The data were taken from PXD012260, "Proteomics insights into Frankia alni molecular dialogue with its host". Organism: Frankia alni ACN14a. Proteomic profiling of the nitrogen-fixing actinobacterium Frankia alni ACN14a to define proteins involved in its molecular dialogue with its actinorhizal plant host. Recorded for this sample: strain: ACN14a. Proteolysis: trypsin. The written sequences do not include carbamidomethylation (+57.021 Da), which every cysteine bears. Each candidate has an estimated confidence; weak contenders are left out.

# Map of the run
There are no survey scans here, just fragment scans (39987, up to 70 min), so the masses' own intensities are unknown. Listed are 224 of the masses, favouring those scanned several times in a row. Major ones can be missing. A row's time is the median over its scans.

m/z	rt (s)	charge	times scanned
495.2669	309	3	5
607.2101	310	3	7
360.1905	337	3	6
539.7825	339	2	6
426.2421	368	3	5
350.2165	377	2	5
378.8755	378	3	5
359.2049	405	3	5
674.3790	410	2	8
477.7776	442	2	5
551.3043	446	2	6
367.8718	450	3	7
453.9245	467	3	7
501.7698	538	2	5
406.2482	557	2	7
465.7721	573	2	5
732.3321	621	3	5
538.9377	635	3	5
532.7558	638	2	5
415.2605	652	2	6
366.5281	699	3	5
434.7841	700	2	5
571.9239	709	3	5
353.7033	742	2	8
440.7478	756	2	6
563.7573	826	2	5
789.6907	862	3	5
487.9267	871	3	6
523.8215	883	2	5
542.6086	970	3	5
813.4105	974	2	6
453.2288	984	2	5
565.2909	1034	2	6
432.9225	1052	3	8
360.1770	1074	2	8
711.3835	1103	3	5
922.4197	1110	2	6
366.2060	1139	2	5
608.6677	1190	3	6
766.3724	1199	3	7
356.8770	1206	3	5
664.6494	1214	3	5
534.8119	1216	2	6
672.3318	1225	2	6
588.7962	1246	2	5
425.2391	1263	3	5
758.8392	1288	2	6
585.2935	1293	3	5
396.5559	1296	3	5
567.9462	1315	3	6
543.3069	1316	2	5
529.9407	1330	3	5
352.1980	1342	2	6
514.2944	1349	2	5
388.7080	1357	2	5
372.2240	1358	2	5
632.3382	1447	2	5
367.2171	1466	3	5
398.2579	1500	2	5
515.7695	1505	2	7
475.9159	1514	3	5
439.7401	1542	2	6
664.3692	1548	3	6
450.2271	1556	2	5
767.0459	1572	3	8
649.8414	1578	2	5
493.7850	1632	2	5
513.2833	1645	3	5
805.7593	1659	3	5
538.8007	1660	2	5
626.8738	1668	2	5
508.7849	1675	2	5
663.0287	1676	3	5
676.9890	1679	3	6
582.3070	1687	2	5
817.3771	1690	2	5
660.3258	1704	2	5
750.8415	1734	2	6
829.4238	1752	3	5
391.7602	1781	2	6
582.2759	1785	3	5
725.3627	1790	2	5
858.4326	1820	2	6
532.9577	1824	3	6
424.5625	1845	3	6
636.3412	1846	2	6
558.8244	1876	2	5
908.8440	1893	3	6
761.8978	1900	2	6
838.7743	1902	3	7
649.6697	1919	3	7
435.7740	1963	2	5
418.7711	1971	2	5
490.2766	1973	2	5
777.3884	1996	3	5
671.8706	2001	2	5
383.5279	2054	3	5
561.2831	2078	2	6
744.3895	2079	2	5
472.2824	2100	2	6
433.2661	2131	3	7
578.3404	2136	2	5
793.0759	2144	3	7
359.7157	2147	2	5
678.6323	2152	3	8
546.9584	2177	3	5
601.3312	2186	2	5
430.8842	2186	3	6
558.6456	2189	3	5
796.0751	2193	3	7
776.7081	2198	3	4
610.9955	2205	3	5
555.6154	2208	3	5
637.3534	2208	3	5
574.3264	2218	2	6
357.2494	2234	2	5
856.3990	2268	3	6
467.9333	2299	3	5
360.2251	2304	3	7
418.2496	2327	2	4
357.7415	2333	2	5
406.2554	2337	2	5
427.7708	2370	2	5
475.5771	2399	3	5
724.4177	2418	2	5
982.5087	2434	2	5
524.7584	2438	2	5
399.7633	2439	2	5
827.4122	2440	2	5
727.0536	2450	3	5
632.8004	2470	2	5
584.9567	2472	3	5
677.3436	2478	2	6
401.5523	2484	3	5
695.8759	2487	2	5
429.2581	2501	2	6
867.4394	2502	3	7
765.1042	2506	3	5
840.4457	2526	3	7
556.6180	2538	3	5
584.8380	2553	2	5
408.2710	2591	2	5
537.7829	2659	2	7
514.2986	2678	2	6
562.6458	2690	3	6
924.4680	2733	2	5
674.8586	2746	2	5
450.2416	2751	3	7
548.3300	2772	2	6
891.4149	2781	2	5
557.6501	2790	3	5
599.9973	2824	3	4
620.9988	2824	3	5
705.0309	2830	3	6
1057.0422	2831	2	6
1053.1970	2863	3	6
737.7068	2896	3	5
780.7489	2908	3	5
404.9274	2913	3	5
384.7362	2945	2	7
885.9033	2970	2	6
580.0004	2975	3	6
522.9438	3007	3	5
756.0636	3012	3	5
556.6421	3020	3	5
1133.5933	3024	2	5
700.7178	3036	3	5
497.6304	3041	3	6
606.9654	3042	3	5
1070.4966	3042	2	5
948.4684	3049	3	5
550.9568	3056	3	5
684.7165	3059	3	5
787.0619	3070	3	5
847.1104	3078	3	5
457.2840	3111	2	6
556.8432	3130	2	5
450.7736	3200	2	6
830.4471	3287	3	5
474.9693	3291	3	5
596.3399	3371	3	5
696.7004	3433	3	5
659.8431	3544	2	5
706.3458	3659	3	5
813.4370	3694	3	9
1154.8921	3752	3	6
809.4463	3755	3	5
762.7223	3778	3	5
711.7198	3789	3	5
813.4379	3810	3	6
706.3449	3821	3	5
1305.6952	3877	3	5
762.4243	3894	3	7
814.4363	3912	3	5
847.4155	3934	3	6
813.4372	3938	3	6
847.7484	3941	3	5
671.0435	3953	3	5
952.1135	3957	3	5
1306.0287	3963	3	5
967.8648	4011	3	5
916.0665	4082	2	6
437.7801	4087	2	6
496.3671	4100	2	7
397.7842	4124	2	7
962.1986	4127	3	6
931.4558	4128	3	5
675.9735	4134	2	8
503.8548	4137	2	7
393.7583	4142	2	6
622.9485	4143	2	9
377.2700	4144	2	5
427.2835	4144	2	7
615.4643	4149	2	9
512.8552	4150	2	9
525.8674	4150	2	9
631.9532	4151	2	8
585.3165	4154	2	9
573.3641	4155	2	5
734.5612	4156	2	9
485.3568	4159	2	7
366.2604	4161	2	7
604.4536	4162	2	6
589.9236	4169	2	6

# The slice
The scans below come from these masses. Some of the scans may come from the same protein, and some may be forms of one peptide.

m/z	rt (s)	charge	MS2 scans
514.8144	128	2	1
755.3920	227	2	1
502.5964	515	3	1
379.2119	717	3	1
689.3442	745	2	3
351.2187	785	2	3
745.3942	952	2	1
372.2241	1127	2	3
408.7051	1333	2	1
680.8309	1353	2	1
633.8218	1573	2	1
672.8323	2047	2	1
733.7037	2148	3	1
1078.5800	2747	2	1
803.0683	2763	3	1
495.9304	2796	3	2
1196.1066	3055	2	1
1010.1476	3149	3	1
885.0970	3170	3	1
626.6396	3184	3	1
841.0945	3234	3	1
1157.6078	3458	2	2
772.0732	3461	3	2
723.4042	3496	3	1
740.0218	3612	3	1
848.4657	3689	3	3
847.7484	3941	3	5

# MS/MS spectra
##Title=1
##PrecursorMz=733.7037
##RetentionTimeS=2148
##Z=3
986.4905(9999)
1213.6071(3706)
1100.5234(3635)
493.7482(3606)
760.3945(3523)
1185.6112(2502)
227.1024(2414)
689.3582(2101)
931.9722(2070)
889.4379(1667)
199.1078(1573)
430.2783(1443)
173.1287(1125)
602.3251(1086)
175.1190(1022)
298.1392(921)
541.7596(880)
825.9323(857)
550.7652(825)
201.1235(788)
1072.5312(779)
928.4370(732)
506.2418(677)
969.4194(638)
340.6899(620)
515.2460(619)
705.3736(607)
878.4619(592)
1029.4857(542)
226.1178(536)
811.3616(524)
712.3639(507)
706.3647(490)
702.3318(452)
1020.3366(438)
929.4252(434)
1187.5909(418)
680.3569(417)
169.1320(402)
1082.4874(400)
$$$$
Peak annotations:
173.1287	a2
175.1190	y1
199.1078	internal EP-CO
201.1235	b2
227.1024	internal EP
298.1392	internal PEA
430.2783	y4
493.7482	y10 2+
506.2418	b9-H2O 2+
515.2460	b9 2+
541.7596	b10-H2O 2+
550.7652	b10 2+
602.3251	y6
689.3582	y7
760.3945	y8
889.4379	y9
928.4370	b8
986.4905	y10
1029.4857	b9
1072.5312	a10
1100.5234	b10
1185.6112	a11
1213.6071	b11
Candidates, best first:
1. SLESREPETALPEASGDAIAR	near certain
Protein: Carboxylate--amine ligase (FRAAL2860, Q0RLV0)

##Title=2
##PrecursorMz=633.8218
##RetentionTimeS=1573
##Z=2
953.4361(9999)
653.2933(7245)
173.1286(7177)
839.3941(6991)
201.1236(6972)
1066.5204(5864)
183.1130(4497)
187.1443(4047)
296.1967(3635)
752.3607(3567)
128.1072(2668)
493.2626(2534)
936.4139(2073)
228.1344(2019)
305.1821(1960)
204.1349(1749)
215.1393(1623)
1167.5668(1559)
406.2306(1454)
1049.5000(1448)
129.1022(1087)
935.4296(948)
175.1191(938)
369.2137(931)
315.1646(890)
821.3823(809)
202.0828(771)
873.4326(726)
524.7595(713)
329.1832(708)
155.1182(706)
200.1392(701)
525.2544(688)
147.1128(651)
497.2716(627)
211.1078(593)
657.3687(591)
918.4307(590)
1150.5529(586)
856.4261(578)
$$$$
Peak annotations:
129.1022	y1-H2O
147.1128	y1
173.1286	a2
183.1130	b2-H2O
187.1443	internal TL-CO
200.1392	internal LN-CO
201.1236	b2
202.0828	internal NS
204.1349	y2
215.1393	internal TL
228.1344	internal LN
296.1967	b3-H2O
305.1821	y3
315.1646	internal LNS
329.1832	internal TLN
406.2306	y4
493.2626	y5
497.2716	b5-H2O
524.7595	y10-H2O 2+
525.2544	y10-NH3 2+
653.2933	y6
752.3607	y7
821.3823	y8-H2O
839.3941	y8
935.4296	y9-H2O
936.4139	y9-NH3
953.4361	y9
1049.5000	y10-NH3
1066.5204	y10
1167.5668	y11
Candidates, best first:
1. VTLNSVCSTTGK	near certain
Protein: DUF4352 domain-containing protein (FRAAL5104, Q0RFJ9)

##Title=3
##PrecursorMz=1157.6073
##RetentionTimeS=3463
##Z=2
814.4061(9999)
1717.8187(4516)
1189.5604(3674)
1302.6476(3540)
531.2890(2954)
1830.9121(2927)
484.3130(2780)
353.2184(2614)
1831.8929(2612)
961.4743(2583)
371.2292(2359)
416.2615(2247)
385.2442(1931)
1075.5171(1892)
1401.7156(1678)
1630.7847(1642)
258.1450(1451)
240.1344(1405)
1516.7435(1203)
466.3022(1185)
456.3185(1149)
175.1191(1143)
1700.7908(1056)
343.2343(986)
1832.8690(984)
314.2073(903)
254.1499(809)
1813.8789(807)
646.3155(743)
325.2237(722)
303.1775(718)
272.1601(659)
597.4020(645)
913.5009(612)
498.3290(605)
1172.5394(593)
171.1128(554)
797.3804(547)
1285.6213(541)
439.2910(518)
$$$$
Peak annotations:
171.1128	b2
175.1191	y1
240.1344	b3-H2O
254.1499	internal ASL-H2O
258.1450	b3
272.1601	internal ASL
303.1775	y2
314.2073	internal SLI
343.2343	a4
353.2184	b4-H2O
371.2292	b4
385.2442	internal ASLI
416.2615	y3
456.3185	a5
466.3022	b5-H2O
484.3130	b5
531.2890	y4
597.4020	b6
646.3155	y5
797.3804	y7-NH3
814.4061	y7
913.5009	b9
961.4743	y8
1075.5171	y9
1172.5394	y10-NH3
1189.5604	y10
1285.6213	y11-NH3
1302.6476	y11
1401.7156	y12
1516.7435	y13
1630.7847	y14
1700.7908	y15-NH3
1717.8187	y15
1813.8789	y16-NH3
1830.9121	y16
Candidates, best first:
1. VASLIISNDVLNNFPADDLQR	near certain
Protein: Tellurium resistance protein (FRAAL4961, Q0RFY7)

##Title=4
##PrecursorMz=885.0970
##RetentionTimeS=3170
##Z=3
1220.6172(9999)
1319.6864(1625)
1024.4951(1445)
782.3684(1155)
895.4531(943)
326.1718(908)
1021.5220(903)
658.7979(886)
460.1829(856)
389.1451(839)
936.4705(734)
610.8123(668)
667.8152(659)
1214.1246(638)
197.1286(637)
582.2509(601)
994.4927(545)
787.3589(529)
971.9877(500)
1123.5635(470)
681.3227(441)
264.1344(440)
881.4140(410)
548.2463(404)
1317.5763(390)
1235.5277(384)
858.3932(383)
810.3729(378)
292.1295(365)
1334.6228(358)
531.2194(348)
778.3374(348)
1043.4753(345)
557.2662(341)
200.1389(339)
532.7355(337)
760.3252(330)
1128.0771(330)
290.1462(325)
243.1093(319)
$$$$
Peak annotations:
197.1286	internal VP
243.1093	internal AGN
264.1344	a2
290.1462	y2
292.1295	b2
326.1718	internal PVE
389.1451	b3-NH3
460.1829	b4-NH3
531.2194	b5-NH3
548.2463	b5
582.2509	y4
610.8123	y10 2+
681.3227	y5
760.3252	b7-H2O
778.3374	b7
782.3684	y6
895.4531	y7
994.4927	y18-NH3 2+
1024.4951	y8
1123.5635	y9
1220.6172	y10
1235.5277	b12
1317.5763	b13-NH3
1319.6864	y11
Candidates, best first:
1. QYNAATESQAGNVVPVEITVYEDR	near certain
Protein: Large ribosomal subunit protein uL11 (rplK, Q0RRT6)

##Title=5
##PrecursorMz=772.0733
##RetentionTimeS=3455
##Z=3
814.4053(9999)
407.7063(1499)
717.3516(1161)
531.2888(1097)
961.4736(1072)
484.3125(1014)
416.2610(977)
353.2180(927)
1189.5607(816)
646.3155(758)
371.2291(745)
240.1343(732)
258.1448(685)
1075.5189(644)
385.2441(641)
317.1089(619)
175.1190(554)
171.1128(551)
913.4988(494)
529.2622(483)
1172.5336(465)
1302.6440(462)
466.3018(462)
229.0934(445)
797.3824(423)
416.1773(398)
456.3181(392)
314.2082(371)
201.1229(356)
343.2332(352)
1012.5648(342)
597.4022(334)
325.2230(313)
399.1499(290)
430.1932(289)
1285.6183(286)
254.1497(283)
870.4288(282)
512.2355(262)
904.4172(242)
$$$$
Same neutral mass as scan 3, at another charge and at about the same time. Shared peaks include that scan's y3, y4, y5, y7, y8, y9, y10 and y11.
Peak annotations:
171.1128	b2
175.1190	y1
201.1229	internal SL
229.0934	internal NN
240.1343	b3-H2O
258.1448	b3
314.2082	internal SLI
317.1089	internal SND
343.2332	a4
353.2180	b4-H2O
371.2291	b4
385.2441	internal ASLI
399.1499	internal PADD
407.7063	y7 2+
416.1773	internal SNDV
416.2610	y3
430.1932	internal ISND
456.3181	a5
466.3018	b5-H2O
484.3125	b5
512.2355	internal PADDL
529.2622	y9-H2O 2+
531.2888	y4
597.4022	b6
646.3155	y5
717.3516	y6
797.3824	y7-NH3
814.4053	y7
913.4988	b9
961.4736	y8
1012.5648	b10
1075.5189	y9
1172.5336	y10-NH3
1189.5607	y10
1285.6183	y11-NH3
1302.6440	y11
Candidates, best first:
1. VASLIISNDVLNNFPADDLQR	near certain
Protein: Tellurium resistance protein (FRAAL4961, Q0RFY7)

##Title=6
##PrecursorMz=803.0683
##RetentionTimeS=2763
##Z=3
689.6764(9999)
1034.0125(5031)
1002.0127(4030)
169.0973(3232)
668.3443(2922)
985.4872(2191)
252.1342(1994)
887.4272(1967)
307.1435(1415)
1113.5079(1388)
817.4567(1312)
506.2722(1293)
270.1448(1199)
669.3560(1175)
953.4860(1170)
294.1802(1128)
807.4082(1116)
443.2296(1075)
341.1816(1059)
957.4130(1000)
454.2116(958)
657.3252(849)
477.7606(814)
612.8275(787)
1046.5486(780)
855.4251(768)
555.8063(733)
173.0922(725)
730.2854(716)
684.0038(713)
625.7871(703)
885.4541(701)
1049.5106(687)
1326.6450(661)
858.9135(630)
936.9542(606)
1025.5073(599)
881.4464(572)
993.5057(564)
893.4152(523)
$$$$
Peak annotations:
173.0922	b2
252.1342	b3-H2O
270.1448	b3
294.1802	internal PPV
307.1435	y2
341.1816	b4
454.2116	y3
625.7871	y10 2+
730.2854	y5
855.4251	y16-CH4SO 2+
858.9135	y15 2+
887.4272	y16 2+
893.4152	y7-CH4SO
936.9542	y17 2+
953.4860	y18-CH4SO 2+
957.4130	y7
985.4872	y18 2+
1002.0127	y19-CH4SO 2+
1025.5073	y19-NH3 2+
1034.0125	y19 2+
1049.5106	y9-CH4SO
1113.5079	y9
Candidates, best first:
1. ATPAPPVGPALGQHGVNIM[Oxidation]EFCK	near certain
Protein: Large ribosomal subunit protein uL11 (rplK, Q0RRT6)

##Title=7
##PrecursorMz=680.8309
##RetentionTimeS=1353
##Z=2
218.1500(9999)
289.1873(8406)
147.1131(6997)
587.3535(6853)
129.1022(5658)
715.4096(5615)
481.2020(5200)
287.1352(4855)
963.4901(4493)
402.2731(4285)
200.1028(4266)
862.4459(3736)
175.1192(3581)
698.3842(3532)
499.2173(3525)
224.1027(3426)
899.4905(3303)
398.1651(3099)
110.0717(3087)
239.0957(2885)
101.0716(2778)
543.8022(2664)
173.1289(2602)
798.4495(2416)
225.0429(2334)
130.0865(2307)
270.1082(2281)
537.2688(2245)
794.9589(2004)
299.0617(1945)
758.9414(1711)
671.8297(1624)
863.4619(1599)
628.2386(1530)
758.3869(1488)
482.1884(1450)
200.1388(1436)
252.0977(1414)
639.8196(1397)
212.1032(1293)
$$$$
Peak annotations:
101.0716	imm(Q)
129.1022	y1-H2O
130.0865	y1-NH3
147.1131	y1
200.1028	internal AQ
200.1388	y2-H2O
218.1500	y2
252.0977	b3-H2O
270.1082	b3
287.1352	internal SAQ
289.1873	y3
398.1651	b4
402.2731	y4
481.2020	b5-H2O
482.1884	b5-NH3
499.2173	b5
537.2688	y10-H2O 2+
587.3535	y6
628.2386	b6-H2O
671.8297	p-H2O 2+
698.3842	y7-NH3
715.4096	y7
798.4495	y8-CH4SO
862.4459	y8
899.4905	y9-CH4SO
963.4901	y9
Candidates, best first:
1. [Gln->pyro-Glu]-QSAQTM[Oxidation]QGQLAAK	near certain
Protein: Tellurium resistance protein (FRAAL4961, Q0RFY7)

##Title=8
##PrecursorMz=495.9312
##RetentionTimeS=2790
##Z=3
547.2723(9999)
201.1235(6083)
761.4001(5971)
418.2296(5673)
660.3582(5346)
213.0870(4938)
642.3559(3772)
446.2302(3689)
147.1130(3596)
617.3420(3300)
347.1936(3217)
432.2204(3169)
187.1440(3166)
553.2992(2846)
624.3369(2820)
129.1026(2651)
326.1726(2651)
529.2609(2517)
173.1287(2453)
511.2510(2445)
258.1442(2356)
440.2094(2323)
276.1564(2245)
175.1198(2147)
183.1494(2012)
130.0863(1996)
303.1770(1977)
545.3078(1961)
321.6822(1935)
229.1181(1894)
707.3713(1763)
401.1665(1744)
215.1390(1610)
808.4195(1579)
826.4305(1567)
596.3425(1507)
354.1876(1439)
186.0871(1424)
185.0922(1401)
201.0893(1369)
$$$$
Peak annotations:
129.1026	y1-H2O
130.0863	y1-NH3
147.1130	y1
183.1494	a2
185.0922	internal PD-CO
186.0871	internal NA
187.1440	internal TI-CO
201.0893	internal EA
201.1235	internal DL-CO
213.0870	internal PD
215.1390	internal TI
229.1181	internal DL
258.1442	y2-H2O
276.1564	y2
326.1726	b3
347.1936	y3
401.1665	internal EAAE
418.2296	y4
511.2510	internal PDLNA
529.2609	y5-H2O
547.2723	y5
553.2992	b5
596.3425	a6
624.3369	b6
660.3582	y6
707.3713	b7-H2O
761.4001	y7
808.4195	b8-H2O
826.4305	b8
Candidates, best first:
1. LPDLNATTIEAAEK	near certain
Protein: Large ribosomal subunit protein uL11 (rplK, Q0RRT6)

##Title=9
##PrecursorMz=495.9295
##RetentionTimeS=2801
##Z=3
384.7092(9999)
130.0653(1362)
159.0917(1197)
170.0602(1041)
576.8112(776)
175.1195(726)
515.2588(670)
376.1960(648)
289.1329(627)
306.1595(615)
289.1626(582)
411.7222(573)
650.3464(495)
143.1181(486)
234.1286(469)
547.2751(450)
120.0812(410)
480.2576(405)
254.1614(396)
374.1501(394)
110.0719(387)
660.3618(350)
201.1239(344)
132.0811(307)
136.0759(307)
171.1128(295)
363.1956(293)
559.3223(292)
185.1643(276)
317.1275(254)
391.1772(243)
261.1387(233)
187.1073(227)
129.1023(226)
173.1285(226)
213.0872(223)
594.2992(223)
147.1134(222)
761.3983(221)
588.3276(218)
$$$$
Peak annotations:
120.0812	imm(F)
143.1181	internal GL-CO
159.0917	imm(W)
171.1128	internal GL
175.1195	y1
213.0872	internal DP
254.1614	internal PR
289.1626	y2
306.1595	a2
376.1960	y6-NH3 2+
384.7092	y6 2+
391.1772	b3
480.2576	internal PRPE
515.2588	y4
576.8112	y10 2+
594.2992	internal PRPEN
650.3464	y11 2+
Candidates, best first:
1. WFGLVDPRPENR	very likely

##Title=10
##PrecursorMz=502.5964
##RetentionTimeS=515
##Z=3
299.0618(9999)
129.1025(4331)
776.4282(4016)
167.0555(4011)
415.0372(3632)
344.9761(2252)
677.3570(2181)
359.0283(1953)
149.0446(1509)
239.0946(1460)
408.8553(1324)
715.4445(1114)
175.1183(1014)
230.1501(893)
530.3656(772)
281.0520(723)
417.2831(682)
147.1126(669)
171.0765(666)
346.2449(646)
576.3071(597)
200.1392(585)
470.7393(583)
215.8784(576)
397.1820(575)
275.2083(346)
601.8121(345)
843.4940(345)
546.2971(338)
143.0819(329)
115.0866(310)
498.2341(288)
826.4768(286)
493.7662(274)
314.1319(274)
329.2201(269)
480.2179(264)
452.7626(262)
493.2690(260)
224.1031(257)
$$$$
Peak annotations:
129.1025	y1-H2O
147.1126	y1
275.2083	y2
329.2201	y3-NH3
346.2449	y3
397.1820	b4-H2O
417.2831	y4
498.2341	b5-H2O
530.3656	y5
546.2971	y10 2+
601.8121	y11-NH3 2+
715.4445	y7
826.4768	y8-NH3
Candidates, best first:
1. QSAQTM[Oxidation]QGQLAAKK	very likely
Protein: Tellurium resistance protein (FRAAL4961, Q0RFY7)

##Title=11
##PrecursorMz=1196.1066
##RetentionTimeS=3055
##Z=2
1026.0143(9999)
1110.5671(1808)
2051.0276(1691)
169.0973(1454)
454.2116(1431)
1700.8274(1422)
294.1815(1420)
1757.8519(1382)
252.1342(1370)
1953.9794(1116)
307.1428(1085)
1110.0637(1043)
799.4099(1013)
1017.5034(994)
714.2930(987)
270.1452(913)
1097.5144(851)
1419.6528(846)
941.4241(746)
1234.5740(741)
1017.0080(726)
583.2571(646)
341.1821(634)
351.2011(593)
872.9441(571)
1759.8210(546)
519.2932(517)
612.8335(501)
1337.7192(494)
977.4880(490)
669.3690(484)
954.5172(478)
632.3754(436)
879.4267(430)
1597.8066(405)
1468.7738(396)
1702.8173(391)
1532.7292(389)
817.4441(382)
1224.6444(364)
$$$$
Against scan 6, this peptide measures about 15.98 Da lighter. Recurring here: that scan's b3, b4, y2 and y3. Moved by the same mass, divided by the ion's charge: that scan's y5 to 714.2930, y7 to 941.4241, y9 to 1097.5144, y16 2+ to 879.4267, y18 2+ to 977.4880.
Peak annotations:
169.0973	internal PA
252.1342	b3-H2O
270.1452	b3
294.1815	internal PPV
307.1428	y2
341.1821	b4
351.2011	internal PPVG
454.2116	y3
519.2932	internal PAPPVG
583.2571	y4
714.2930	y5
879.4267	y16 2+
941.4241	y7
977.4880	y18 2+
1017.0080	y19-H2O 2+
1017.5034	y19-NH3 2+
1026.0143	y19 2+
1097.5144	y9
1110.0637	y21 2+
1110.5671	y21 2+ isotope
1234.5740	y10
1419.6528	y12
1532.7292	y13
1700.8274	y15
1757.8519	y16
1953.9794	y18
2051.0276	y19
Candidates, best first:
1. ATPAPPVGPALGQHGVNIMEFCK	near certain
Protein: Large ribosomal subunit protein uL11 (rplK, Q0RRT6)

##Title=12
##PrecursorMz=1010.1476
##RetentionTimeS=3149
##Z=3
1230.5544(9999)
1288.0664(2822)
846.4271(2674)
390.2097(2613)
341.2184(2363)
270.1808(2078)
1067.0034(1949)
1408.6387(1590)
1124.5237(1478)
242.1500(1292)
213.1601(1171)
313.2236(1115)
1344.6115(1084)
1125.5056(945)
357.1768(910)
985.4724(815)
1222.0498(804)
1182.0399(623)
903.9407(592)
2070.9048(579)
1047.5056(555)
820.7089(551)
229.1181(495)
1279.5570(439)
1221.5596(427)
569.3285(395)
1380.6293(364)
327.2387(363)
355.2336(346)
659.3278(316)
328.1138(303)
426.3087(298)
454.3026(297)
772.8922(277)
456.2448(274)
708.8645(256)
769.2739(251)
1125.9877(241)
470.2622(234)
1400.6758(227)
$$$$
Peak annotations:
213.1601	b2
229.1181	internal ID
242.1500	internal IGA
270.1808	b3
313.2236	a4
328.1138	internal DPD
341.2184	b4
355.2336	internal IGAI
357.1768	internal GAID
390.2097	y4
426.3087	a5
454.3026	b5
569.3285	b6
659.3278	y13 2+
708.8645	y14 2+
772.8922	y15 2+
846.4271	y16 2+
903.9407	y17 2+
985.4724	y18 2+
1047.5056	y11
1067.0034	y19 2+
1124.5237	y20 2+
1182.0399	y21 2+
1221.5596	y22-H2O 2+
1222.0498	y22-NH3 2+
1230.5544	y22 2+
1279.5570	y23-NH3 2+
1288.0664	y23 2+
1344.6115	y24 2+
1408.6387	y26 2+
Candidates, best first:
1. VIGAIDPDDYYDFQVNRPTVSGTDGASR	near certain
Protein: Carboxylate--amine ligase (FRAAL2860, Q0RLV0)

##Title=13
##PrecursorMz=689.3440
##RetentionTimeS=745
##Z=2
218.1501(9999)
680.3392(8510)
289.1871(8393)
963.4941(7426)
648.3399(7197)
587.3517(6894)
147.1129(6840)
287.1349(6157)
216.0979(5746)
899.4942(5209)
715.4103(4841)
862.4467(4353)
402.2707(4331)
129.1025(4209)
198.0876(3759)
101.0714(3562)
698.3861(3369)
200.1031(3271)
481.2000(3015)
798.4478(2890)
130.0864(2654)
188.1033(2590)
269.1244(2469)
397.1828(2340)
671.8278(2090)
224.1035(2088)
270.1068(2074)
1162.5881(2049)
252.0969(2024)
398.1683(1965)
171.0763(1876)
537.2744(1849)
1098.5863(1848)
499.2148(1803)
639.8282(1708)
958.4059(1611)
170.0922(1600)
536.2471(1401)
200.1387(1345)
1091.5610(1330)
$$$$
Relative to scan 7, the neutral mass is about 17.03 Da heavier. Shared peaks include that scan's y1, y2, y3, y4, y6, y7, y8 and y9. Moved by the same mass: scan 7's b3 to 287.1349.
Peak annotations:
101.0714	a1
129.1025	y1-H2O
130.0864	y1-NH3
147.1129	y1
188.1033	a2
198.0876	b2-H2O
200.1031	internal AQ
200.1387	y2-H2O
216.0979	b2
218.1501	y2
269.1244	b3-H2O
270.1068	b3-NH3
287.1349	b3
289.1871	y3
397.1828	b4-H2O
398.1683	b4-NH3
402.2707	y4
499.2148	b5-NH3
537.2744	y10-H2O 2+
587.3517	y6
680.3392	p-H2O 2+
698.3861	y7-NH3
715.4103	y7
798.4478	y8-CH4SO
862.4467	y8
899.4942	y9-CH4SO
958.4059	b9-H2O
963.4941	y9
1091.5610	y10
1098.5863	y11-CH4SO
1162.5881	y11
Candidates, best first:
1. QSAQTM[Oxidation]QGQLAAK	near certain
Protein: Tellurium resistance protein (FRAAL4961, Q0RFY7)

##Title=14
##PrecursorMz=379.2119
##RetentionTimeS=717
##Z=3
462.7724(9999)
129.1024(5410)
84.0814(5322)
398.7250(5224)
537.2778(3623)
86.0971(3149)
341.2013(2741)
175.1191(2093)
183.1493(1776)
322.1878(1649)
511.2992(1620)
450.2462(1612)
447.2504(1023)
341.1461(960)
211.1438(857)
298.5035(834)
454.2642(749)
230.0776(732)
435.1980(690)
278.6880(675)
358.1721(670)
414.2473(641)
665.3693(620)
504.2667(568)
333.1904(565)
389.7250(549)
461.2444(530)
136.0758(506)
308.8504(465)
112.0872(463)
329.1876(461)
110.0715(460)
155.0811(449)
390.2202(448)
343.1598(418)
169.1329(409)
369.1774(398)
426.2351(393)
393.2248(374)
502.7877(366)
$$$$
Peak annotations:
84.0814	imm(K-NH3)
86.0971	imm(L/I)
112.0872	imm(R-NH3)
175.1191	y1
322.1878	y2
333.1904	y6 2+
341.1461	b3-NH3
343.1598	internal NDL
358.1721	b3
393.2248	y3
447.2504	y8 2+
450.2462	y4
504.2667	y9 2+
537.2778	y5
665.3693	y6
Candidates, best first:
1. KNDLKSGAFR	near certain
Protein: Tellurium resistance protein (FRAAL4961, Q0RFY7)

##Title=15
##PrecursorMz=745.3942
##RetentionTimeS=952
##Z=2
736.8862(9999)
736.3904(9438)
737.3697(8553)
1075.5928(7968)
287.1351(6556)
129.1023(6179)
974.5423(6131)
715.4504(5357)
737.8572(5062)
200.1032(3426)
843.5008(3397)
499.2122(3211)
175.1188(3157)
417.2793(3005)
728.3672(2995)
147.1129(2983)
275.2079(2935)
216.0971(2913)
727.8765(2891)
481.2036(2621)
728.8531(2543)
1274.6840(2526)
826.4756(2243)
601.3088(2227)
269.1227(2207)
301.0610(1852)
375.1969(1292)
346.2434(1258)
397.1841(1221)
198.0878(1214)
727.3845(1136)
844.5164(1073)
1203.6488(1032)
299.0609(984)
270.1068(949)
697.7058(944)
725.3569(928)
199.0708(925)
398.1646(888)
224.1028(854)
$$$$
Against scan 10, the neutral mass is about 15.99 Da lighter. Shared peaks include that scan's y1, y2, y3, y4 and y7.
Peak annotations:
129.1023	y1-H2O
147.1129	y1
198.0878	b2-H2O
199.0708	b2-NH3
200.1032	internal AQ
216.0971	b2
269.1227	b3-H2O
270.1068	b3-NH3
275.2079	y2
287.1351	b3
346.2434	y3
397.1841	b4-H2O
398.1646	b4-NH3
417.2793	y4
499.2122	b5-NH3
715.4504	y7
736.3904	p-H2O 2+
736.8862	p-NH3 2+
826.4756	y8-NH3
843.5008	y8
974.5423	y9
1075.5928	y10
1203.6488	y11
1274.6840	y12
Candidates, best first:
1. QSAQTMQGQLAAKK	near certain
Protein: Tellurium resistance protein (FRAAL4961, Q0RFY7)

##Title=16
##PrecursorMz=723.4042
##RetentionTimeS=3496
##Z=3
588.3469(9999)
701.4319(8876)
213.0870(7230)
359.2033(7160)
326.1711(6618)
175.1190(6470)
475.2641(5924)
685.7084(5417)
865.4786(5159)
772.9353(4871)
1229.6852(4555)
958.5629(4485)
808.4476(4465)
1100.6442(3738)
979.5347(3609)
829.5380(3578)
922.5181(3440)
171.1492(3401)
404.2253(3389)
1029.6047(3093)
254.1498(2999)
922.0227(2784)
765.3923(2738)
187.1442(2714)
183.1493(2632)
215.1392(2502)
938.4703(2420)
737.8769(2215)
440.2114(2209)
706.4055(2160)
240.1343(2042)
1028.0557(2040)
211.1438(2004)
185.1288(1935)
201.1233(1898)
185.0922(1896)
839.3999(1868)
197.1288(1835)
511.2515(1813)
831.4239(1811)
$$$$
Against scan 8, this peptide measures about 682.42 Da heavier. The peaks in common include that scan's b3. Moved by the same mass: that scan's y2 to 958.5629 (y9 here), y3 to 1029.6047 (y10 here), y4 to 1100.6442 (y11 here), y5 to 1229.6852 (y12 here).
Peak annotations:
175.1190	y1
183.1493	a2
185.0922	internal PD-CO
185.1288	internal IA
187.1442	internal TI-CO
197.1288	internal TI-H2O
211.1438	b2
213.0870	internal PD
215.1392	internal TI
326.1711	b3
404.2253	y4
440.2114	internal PDLN
475.2641	y5
511.2515	internal PDLNA
588.3469	y6
685.7084	y20 3+
701.4319	y7
772.9353	y15 2+
808.4476	y16 2+
865.4786	y17 2+
922.0227	y18 2+
922.5181	y18 2+ isotope
958.5629	y9
979.5347	y19 2+
1028.0557	y20 2+
1029.6047	y10
1100.6442	y11
1229.6852	y12
Candidates, best first:
1. LPDLNATTIEAAEKIIAGTAR	near certain
Protein: Large ribosomal subunit protein uL11 (rplK, Q0RRT6)

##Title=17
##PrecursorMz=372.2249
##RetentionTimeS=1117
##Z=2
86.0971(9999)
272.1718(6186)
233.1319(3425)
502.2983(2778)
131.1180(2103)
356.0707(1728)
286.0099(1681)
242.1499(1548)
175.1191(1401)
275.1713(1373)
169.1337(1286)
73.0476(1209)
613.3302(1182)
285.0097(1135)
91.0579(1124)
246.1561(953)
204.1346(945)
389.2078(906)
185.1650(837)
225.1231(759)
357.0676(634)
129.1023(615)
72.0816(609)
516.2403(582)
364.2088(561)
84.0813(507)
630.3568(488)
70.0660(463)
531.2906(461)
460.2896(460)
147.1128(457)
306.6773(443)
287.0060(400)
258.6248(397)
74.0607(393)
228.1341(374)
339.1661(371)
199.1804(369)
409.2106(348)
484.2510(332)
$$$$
Peak annotations:
84.0813	imm(K-NH3)
86.0971	imm(L/I)
129.1023	y1-H2O
147.1128	y1
204.1346	y2
225.1231	b2-NH3
242.1499	b2
275.1713	y3
502.2983	y5
613.3302	y6-NH3
630.3568	y6
Candidates, best first:
1. LQINAGK	near certain
Protein: Large ribosomal subunit protein uL11 (rplK, Q0RRT6)

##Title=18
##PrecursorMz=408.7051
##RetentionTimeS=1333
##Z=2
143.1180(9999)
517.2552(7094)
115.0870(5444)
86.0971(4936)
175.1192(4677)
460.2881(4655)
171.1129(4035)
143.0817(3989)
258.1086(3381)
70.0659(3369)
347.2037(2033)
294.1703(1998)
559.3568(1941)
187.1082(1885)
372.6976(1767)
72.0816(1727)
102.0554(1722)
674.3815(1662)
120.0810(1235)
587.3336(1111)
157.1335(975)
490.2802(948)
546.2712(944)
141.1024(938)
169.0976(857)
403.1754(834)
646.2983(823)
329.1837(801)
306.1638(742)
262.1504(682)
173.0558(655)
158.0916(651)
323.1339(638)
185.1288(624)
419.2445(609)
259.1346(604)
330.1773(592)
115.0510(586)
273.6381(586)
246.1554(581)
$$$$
Peak annotations:
70.0659	imm(P)
86.0971	imm(L/I)
102.0554	imm(E)
143.1180	a2
158.0916	y1-NH3
171.1129	b2
175.1192	y1
259.1346	y4 2+
403.1754	y3-NH3
517.2552	y4
646.2983	y5
Candidates, best first:
1. GLEPNMR	likely
Protein: Carboxylate--amine ligase (FRAAL2860, Q0RLV0), if the peptide is right
Further peaks fit a co-eluting peptide: AADVLTAR/2 at m/z 408.73, with b2 143.0817, y2 246.1554, b3 258.1086, y3 347.2037, y4 460.2881, y5 559.3568, y6 674.3815

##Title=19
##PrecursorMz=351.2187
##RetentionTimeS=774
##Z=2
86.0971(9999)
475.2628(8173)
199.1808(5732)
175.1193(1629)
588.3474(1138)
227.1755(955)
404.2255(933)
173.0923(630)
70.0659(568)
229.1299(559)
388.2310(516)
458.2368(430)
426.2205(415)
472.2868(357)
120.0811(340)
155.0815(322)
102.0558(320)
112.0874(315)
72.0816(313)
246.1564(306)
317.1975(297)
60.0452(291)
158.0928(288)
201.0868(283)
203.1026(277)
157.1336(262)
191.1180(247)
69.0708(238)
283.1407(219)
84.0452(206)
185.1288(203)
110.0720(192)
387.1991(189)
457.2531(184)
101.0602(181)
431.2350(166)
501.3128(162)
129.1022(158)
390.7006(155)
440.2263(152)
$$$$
Against scan 16, the neutral mass is about 1466.77 Da lighter. Shared peaks include scan 16's y1, y4, y5 and y6.
Peak annotations:
86.0971	imm(L/I)
112.0874	imm(R-NH3)
155.0815	internal TA-H2O
157.1336	internal IA-CO
158.0928	y1-NH3
173.0923	internal TA
175.1193	y1
185.1288	internal IA
199.1808	a2
227.1755	b2
229.1299	y2-NH3
246.1564	y2
387.1991	y4-NH3
404.2255	y4
457.2531	y5-H2O
458.2368	y5-NH3
475.2628	y5
588.3474	y6
Candidates, best first:
1. IIAGTAR	near certain
Protein: Large ribosomal subunit protein uL11 (rplK, Q0RRT6)

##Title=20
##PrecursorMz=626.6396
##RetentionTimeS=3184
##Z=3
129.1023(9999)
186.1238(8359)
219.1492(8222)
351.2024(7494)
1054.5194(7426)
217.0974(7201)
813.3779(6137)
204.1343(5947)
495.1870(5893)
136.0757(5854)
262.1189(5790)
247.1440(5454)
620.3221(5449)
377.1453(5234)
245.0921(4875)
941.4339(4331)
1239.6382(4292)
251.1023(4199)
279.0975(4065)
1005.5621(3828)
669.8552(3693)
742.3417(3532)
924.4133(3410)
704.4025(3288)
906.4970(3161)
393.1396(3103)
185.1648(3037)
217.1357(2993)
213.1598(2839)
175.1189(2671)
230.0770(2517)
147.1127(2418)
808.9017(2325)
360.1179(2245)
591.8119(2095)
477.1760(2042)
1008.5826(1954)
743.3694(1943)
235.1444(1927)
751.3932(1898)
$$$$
Peak annotations:
129.1023	y1-H2O
136.0757	imm(Y)
147.1127	y1
186.1238	y2-H2O
204.1343	y2
230.0770	internal ND
245.0921	b2-NH3
251.1023	internal DY-CO
262.1189	b2
279.0975	internal DY
351.2024	y3
360.1179	b3-NH3
377.1453	b3
393.1396	internal NDY
591.8119	y10 2+
620.3221	y11 2+
669.8552	y12 2+
742.3417	y6
751.3932	y13 2+
808.9017	y14 2+
813.3779	y7
924.4133	y8-NH3
941.4339	y8
1054.5194	y9
1239.6382	y11
Candidates, best first:
1. FNDYVGKLQADFEFGK	near certain
Protein: Tellurium resistance protein (FRAAL4961, Q0RFY7)

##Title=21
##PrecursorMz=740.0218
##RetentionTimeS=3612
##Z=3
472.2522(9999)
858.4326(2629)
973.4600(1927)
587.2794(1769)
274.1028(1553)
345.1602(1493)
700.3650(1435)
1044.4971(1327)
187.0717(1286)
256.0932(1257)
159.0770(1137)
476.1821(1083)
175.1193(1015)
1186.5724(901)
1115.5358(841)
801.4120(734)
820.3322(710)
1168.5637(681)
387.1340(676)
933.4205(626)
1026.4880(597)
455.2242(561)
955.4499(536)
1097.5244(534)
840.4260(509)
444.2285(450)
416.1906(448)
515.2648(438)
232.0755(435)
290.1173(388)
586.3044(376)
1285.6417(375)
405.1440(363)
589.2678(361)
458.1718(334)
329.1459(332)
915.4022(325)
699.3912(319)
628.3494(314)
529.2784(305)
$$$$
Peak annotations:
159.0770	a2
175.1193	y1
187.0717	b2
232.0755	internal CA
256.0932	b3-H2O
274.1028	b3
290.1173	internal ASM
329.1459	internal AAAD
345.1602	internal AIC
387.1340	b4-H2O
405.1440	b4
444.2285	internal CALV
455.2242	y4-NH3
458.1718	b5-H2O
472.2522	y4
476.1821	b5
587.2794	y5
589.2678	b6
700.3650	y6
801.4120	y7
820.3322	b8
840.4260	y8-H2O
858.4326	y8
915.4022	b9-H2O
933.4205	b9
955.4499	y9-H2O
973.4600	y9
1026.4880	y10-H2O
1044.4971	y10
1097.5244	y11-H2O
1115.5358	y11
1168.5637	y12-H2O
1186.5724	y12
1285.6417	y13
Candidates, best first:
1. DASMAICALVAAADGTIDPAER	near certain
Protein: Tellurium resistance protein (FRAAL4961, Q0RFY7)

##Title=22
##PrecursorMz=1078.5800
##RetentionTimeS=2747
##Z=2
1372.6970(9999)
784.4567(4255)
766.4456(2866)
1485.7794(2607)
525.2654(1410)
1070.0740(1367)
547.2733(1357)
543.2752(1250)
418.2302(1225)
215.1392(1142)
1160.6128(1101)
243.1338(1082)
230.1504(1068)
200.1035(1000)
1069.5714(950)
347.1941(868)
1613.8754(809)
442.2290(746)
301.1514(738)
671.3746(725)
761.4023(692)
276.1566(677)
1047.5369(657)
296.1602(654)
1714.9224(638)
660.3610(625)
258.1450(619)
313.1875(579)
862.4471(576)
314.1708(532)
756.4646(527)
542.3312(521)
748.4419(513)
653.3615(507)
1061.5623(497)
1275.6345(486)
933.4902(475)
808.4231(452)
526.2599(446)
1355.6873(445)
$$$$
Against scan 8, this peptide measures about 670.37 Da heavier. Shared peaks include scan 8's y2, y3, y4, y5, y6 and y7.
Peak annotations:
200.1035	internal AQ
215.1392	a2
230.1504	internal TK
243.1338	b2
258.1450	y2-H2O
276.1566	y2
296.1602	b3-H2O
301.1514	internal AQT
313.1875	internal IAQ
314.1708	b3
347.1941	y3
418.2302	y4
442.2290	b4
525.2654	b5-H2O
543.2752	b5
547.2733	y5
653.3615	b6-H2O
660.3610	y6
671.3746	b6
756.4646	a7
761.4023	y7
766.4456	b7-H2O
784.4567	b7
862.4471	y8
933.4902	y9
1047.5369	y10
1069.5714	p-H2O 2+
1070.0740	p-NH3 2+
1160.6128	y11
1275.6345	y12
1372.6970	y13
1485.7794	y14
1613.8754	y15
1714.9224	y16
Candidates, best first:
1. EIAQTKLPDLNATTIEAAEK	near certain
Protein: Large ribosomal subunit protein uL11 (rplK, Q0RRT6)

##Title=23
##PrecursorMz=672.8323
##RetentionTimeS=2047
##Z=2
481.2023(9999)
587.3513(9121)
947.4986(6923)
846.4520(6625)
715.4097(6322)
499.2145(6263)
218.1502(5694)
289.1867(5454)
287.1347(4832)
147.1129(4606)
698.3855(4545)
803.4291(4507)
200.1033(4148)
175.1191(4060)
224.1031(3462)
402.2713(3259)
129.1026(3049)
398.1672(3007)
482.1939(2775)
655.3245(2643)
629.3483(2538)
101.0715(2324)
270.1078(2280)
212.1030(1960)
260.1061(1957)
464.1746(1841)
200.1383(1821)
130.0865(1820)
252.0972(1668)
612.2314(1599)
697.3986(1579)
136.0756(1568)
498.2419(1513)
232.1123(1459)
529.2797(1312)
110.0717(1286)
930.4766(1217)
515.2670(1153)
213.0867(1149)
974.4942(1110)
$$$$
Compared with scan 7, the neutral mass is about 16.00 Da lighter. The peaks in common include scan 7's b4, b5, y1, y2, y3, y4, y6 and y7. Shifted by that mass: that scan's y8 to 846.4520, y9 to 947.4986.
Peak annotations:
101.0715	imm(Q)
129.1026	y1-H2O
130.0865	y1-NH3
147.1129	y1
200.1033	internal AQ
200.1383	y2-H2O
218.1502	y2
232.1123	internal MQ-CO
252.0972	b3-H2O
260.1061	internal MQ
270.1078	b3
287.1347	internal SAQ
289.1867	y3
398.1672	b4
402.2713	y4
481.2023	b5-H2O
499.2145	b5
529.2797	y10-H2O 2+
587.3513	y6
698.3855	y7-NH3
715.4097	y7
846.4520	y8
930.4766	y9-NH3
947.4986	y9
Candidates, best first:
1. [Gln->pyro-Glu]-QSAQTMQGQLAAK	near certain
Protein: Tellurium resistance protein (FRAAL4961, Q0RFY7)

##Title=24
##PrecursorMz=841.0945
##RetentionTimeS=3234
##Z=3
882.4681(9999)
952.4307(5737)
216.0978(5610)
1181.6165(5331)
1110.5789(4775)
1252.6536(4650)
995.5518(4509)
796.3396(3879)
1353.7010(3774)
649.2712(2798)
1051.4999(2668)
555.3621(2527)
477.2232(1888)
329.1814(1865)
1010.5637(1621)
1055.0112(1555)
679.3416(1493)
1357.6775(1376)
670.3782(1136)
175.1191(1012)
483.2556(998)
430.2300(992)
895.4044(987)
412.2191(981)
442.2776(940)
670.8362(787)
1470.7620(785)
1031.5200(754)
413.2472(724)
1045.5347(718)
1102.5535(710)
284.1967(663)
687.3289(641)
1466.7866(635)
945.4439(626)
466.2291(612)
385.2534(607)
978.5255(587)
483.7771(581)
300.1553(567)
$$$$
Peak annotations:
175.1191	y1
284.1967	b3
300.1553	internal GLE
477.2232	y4
649.2712	y6
679.3416	b13 2+
796.3396	y7
895.4044	y8
952.4307	y9
1045.5347	b9
1051.4999	y10
1055.0112	y20 2+
1102.5535	b10
1357.6775	b13
1470.7620	b14
Candidates, best first:
1. LGLEPSRYEGPTGIVGVFGDACAR	very likely
Protein: Carboxylate--amine ligase (FRAAL2860, Q0RLV0)

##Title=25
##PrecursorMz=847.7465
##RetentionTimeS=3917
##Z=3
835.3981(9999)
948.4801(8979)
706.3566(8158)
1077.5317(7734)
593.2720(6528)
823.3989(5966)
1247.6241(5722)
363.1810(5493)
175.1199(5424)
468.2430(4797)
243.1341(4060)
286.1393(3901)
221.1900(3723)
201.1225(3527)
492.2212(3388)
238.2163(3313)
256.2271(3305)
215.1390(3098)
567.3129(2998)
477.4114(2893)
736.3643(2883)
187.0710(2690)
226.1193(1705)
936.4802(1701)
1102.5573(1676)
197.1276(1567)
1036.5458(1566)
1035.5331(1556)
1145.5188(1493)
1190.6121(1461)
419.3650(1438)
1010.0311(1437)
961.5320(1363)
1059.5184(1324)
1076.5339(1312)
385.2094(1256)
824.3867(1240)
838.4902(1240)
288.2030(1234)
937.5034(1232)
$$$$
Peak annotations: no assignments
Candidates, best first: unidentified
Part of the spectrum fits: EGVVTVEESNTFGLELELTEGMR/3 at m/z 847.08, with y1 175.1199, b2 187.0710, b3 286.1393, y3 363.1810, b4 385.2094, y4 492.2212, y5 593.2720, y6 706.3566, y7 835.3981, y8 948.4801, y9 1077.5317, y10 1190.6121, y11 1247.6241

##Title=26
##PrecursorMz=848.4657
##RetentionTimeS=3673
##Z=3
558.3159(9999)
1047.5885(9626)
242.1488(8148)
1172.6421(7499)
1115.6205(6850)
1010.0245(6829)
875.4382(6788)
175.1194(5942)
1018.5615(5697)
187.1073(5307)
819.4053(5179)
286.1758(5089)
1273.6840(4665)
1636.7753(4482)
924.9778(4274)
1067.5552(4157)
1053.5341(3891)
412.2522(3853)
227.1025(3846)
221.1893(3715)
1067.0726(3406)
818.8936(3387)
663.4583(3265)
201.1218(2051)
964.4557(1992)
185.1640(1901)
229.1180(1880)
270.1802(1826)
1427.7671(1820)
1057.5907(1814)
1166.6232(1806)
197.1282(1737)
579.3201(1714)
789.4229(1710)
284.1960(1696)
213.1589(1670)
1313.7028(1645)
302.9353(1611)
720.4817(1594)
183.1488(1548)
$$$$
Peak annotations:
175.1194	y1
270.1802	internal GIV
284.1960	b3
412.2522	b4
818.8936	y16 2+
875.4382	y17 2+
924.9778	y18 2+
1010.0245	y20 2+
1636.7753	y16
Candidates, best first:
1. AVIQIGIVIGGADGTFDKSEQAVVR	very likely
Protein: Tellurium resistance protein (FRAAL4961, Q0RFY7)

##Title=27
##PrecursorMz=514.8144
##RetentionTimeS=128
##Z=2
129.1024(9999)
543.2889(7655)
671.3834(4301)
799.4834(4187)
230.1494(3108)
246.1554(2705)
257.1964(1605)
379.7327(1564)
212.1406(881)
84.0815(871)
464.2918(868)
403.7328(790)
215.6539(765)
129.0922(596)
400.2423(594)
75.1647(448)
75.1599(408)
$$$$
Peak annotations:
84.0815	imm(K-NH3)
212.1406	b2-H2O
230.1494	b2
246.1554	y2
257.1964	internal KK
400.2423	y7 2+
464.2918	y8 2+
543.2889	y5
671.3834	y6
799.4834	y7
Candidates, best first:
1. TKKKPAEAR	near certain
Protein: Tellurium resistance protein (FRAAL4961, Q0RFY7)

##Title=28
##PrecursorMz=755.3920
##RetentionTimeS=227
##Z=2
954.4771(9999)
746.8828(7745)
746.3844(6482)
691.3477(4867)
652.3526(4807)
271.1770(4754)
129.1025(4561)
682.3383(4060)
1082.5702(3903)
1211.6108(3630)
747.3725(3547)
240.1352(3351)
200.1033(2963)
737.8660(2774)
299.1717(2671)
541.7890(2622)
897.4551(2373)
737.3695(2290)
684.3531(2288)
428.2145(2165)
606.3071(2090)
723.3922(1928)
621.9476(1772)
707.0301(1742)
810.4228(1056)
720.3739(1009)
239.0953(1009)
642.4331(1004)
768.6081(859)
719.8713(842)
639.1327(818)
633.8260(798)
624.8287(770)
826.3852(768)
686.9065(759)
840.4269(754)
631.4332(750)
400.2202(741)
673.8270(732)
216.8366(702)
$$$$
Peak annotations:
129.1025	y1-H2O
200.1033	b3
271.1770	a4
299.1717	b4
400.2202	a5
428.2145	b5
541.7890	y10 2+
606.3071	y11 2+
624.8287	b13 2+
652.3526	y5
673.8270	b14-NH3 2+
682.3383	b14 2+
684.3531	y13 2+
719.8713	y14 2+
720.3739	y14 2+ isotope
746.3844	p-H2O 2+
746.8828	p-NH3 2+
810.4228	y7
840.4269	b10-H2O
897.4551	y8
954.4771	y9
1082.5702	y10
1211.6108	y11
Candidates, best first:
1. AAGVEKGSGTPHRDK	near certain
Protein: Large ribosomal subunit protein uL11 (rplK, Q0RRT6)

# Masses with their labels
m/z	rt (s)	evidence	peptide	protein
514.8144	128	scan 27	TKKKPAEAR	Tellurium resistance protein (Q0RFY7)
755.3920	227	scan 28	AAGVEKGSGTPHRDK	rplK
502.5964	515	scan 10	QSAQTM[Oxidation]QGQLAAKK	Tellurium resistance protein (Q0RFY7)
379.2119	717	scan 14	KNDLKSGAFR	Tellurium resistance protein (Q0RFY7)
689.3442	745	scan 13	QSAQTM[Oxidation]QGQLAAK	Tellurium resistance protein (Q0RFY7)
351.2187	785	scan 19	IIAGTAR	rplK
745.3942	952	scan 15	QSAQTMQGQLAAKK	Tellurium resistance protein (Q0RFY7)
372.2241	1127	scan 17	LQINAGK	rplK
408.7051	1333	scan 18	GLEPNMR (uncertain)	Carboxylate--amine ligase (Q0RLV0), if the peptide is right
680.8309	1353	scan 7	[Gln->pyro-Glu]-QSAQTM[Oxidation]QGQLAAK	Tellurium resistance protein (Q0RFY7)
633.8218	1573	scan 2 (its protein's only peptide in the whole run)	VTLNSVCSTTGK	DUF4352 domain-containing protein (Q0RFJ9) (rests on one peptide)
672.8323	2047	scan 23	[Gln->pyro-Glu]-QSAQTMQGQLAAK	Tellurium resistance protein (Q0RFY7)
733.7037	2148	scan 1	SLESREPETALPEASGDAIAR	Carboxylate--amine ligase (Q0RLV0)
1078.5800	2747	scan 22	EIAQTKLPDLNATTIEAAEK	rplK
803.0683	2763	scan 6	ATPAPPVGPALGQHGVNIM[Oxidation]EFCK	rplK
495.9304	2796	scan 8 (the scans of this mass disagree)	LPDLNATTIEAAEK	rplK
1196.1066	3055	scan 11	ATPAPPVGPALGQHGVNIMEFCK	rplK
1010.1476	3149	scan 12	VIGAIDPDDYYDFQVNRPTVSGTDGASR	Carboxylate--amine ligase (Q0RLV0)
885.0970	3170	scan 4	QYNAATESQAGNVVPVEITVYEDR	rplK
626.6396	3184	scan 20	FNDYVGKLQADFEFGK	Tellurium resistance protein (Q0RFY7)
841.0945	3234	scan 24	LGLEPSRYEGPTGIVGVFGDACAR	Carboxylate--amine ligase (Q0RLV0)
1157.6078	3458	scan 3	VASLIISNDVLNNFPADDLQR	Tellurium resistance protein (Q0RFY7)
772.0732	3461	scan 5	VASLIISNDVLNNFPADDLQR	Tellurium resistance protein (Q0RFY7)
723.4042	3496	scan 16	LPDLNATTIEAAEKIIAGTAR	rplK
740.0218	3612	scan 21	DASMAICALVAAADGTIDPAER	Tellurium resistance protein (Q0RFY7)
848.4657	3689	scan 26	AVIQIGIVIGGADGTFDKSEQAVVR	Tellurium resistance protein (Q0RFY7)
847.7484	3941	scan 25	unknown	-

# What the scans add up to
- Scans 1, 12 and 24: 3 peptides of Carboxylate--amine ligase (FRAAL2860, Q0RLV0). These scans cover residues 44-71, 154-177 and 249-269 of its 280 residues. Scan 18 may belong here too.
- Scans 3, 5, 7, 10, 13, 14, 15, 20, 21, 23, 26 and 27: 8 peptides of Tellurium resistance protein (FRAAL4961, Q0RFY7). These scans cover residues 9-53, 56-76, 78-93 and 103-136 of its 151 residues.
- Scans 4, 6, 8, 11, 16, 17, 19, 22 and 28: 8 peptides of Large ribosomal subunit protein uL11 (rplK, Q0RRT6). These scans cover residues 14-67, 85-99 and 110-136 of its 144 residues.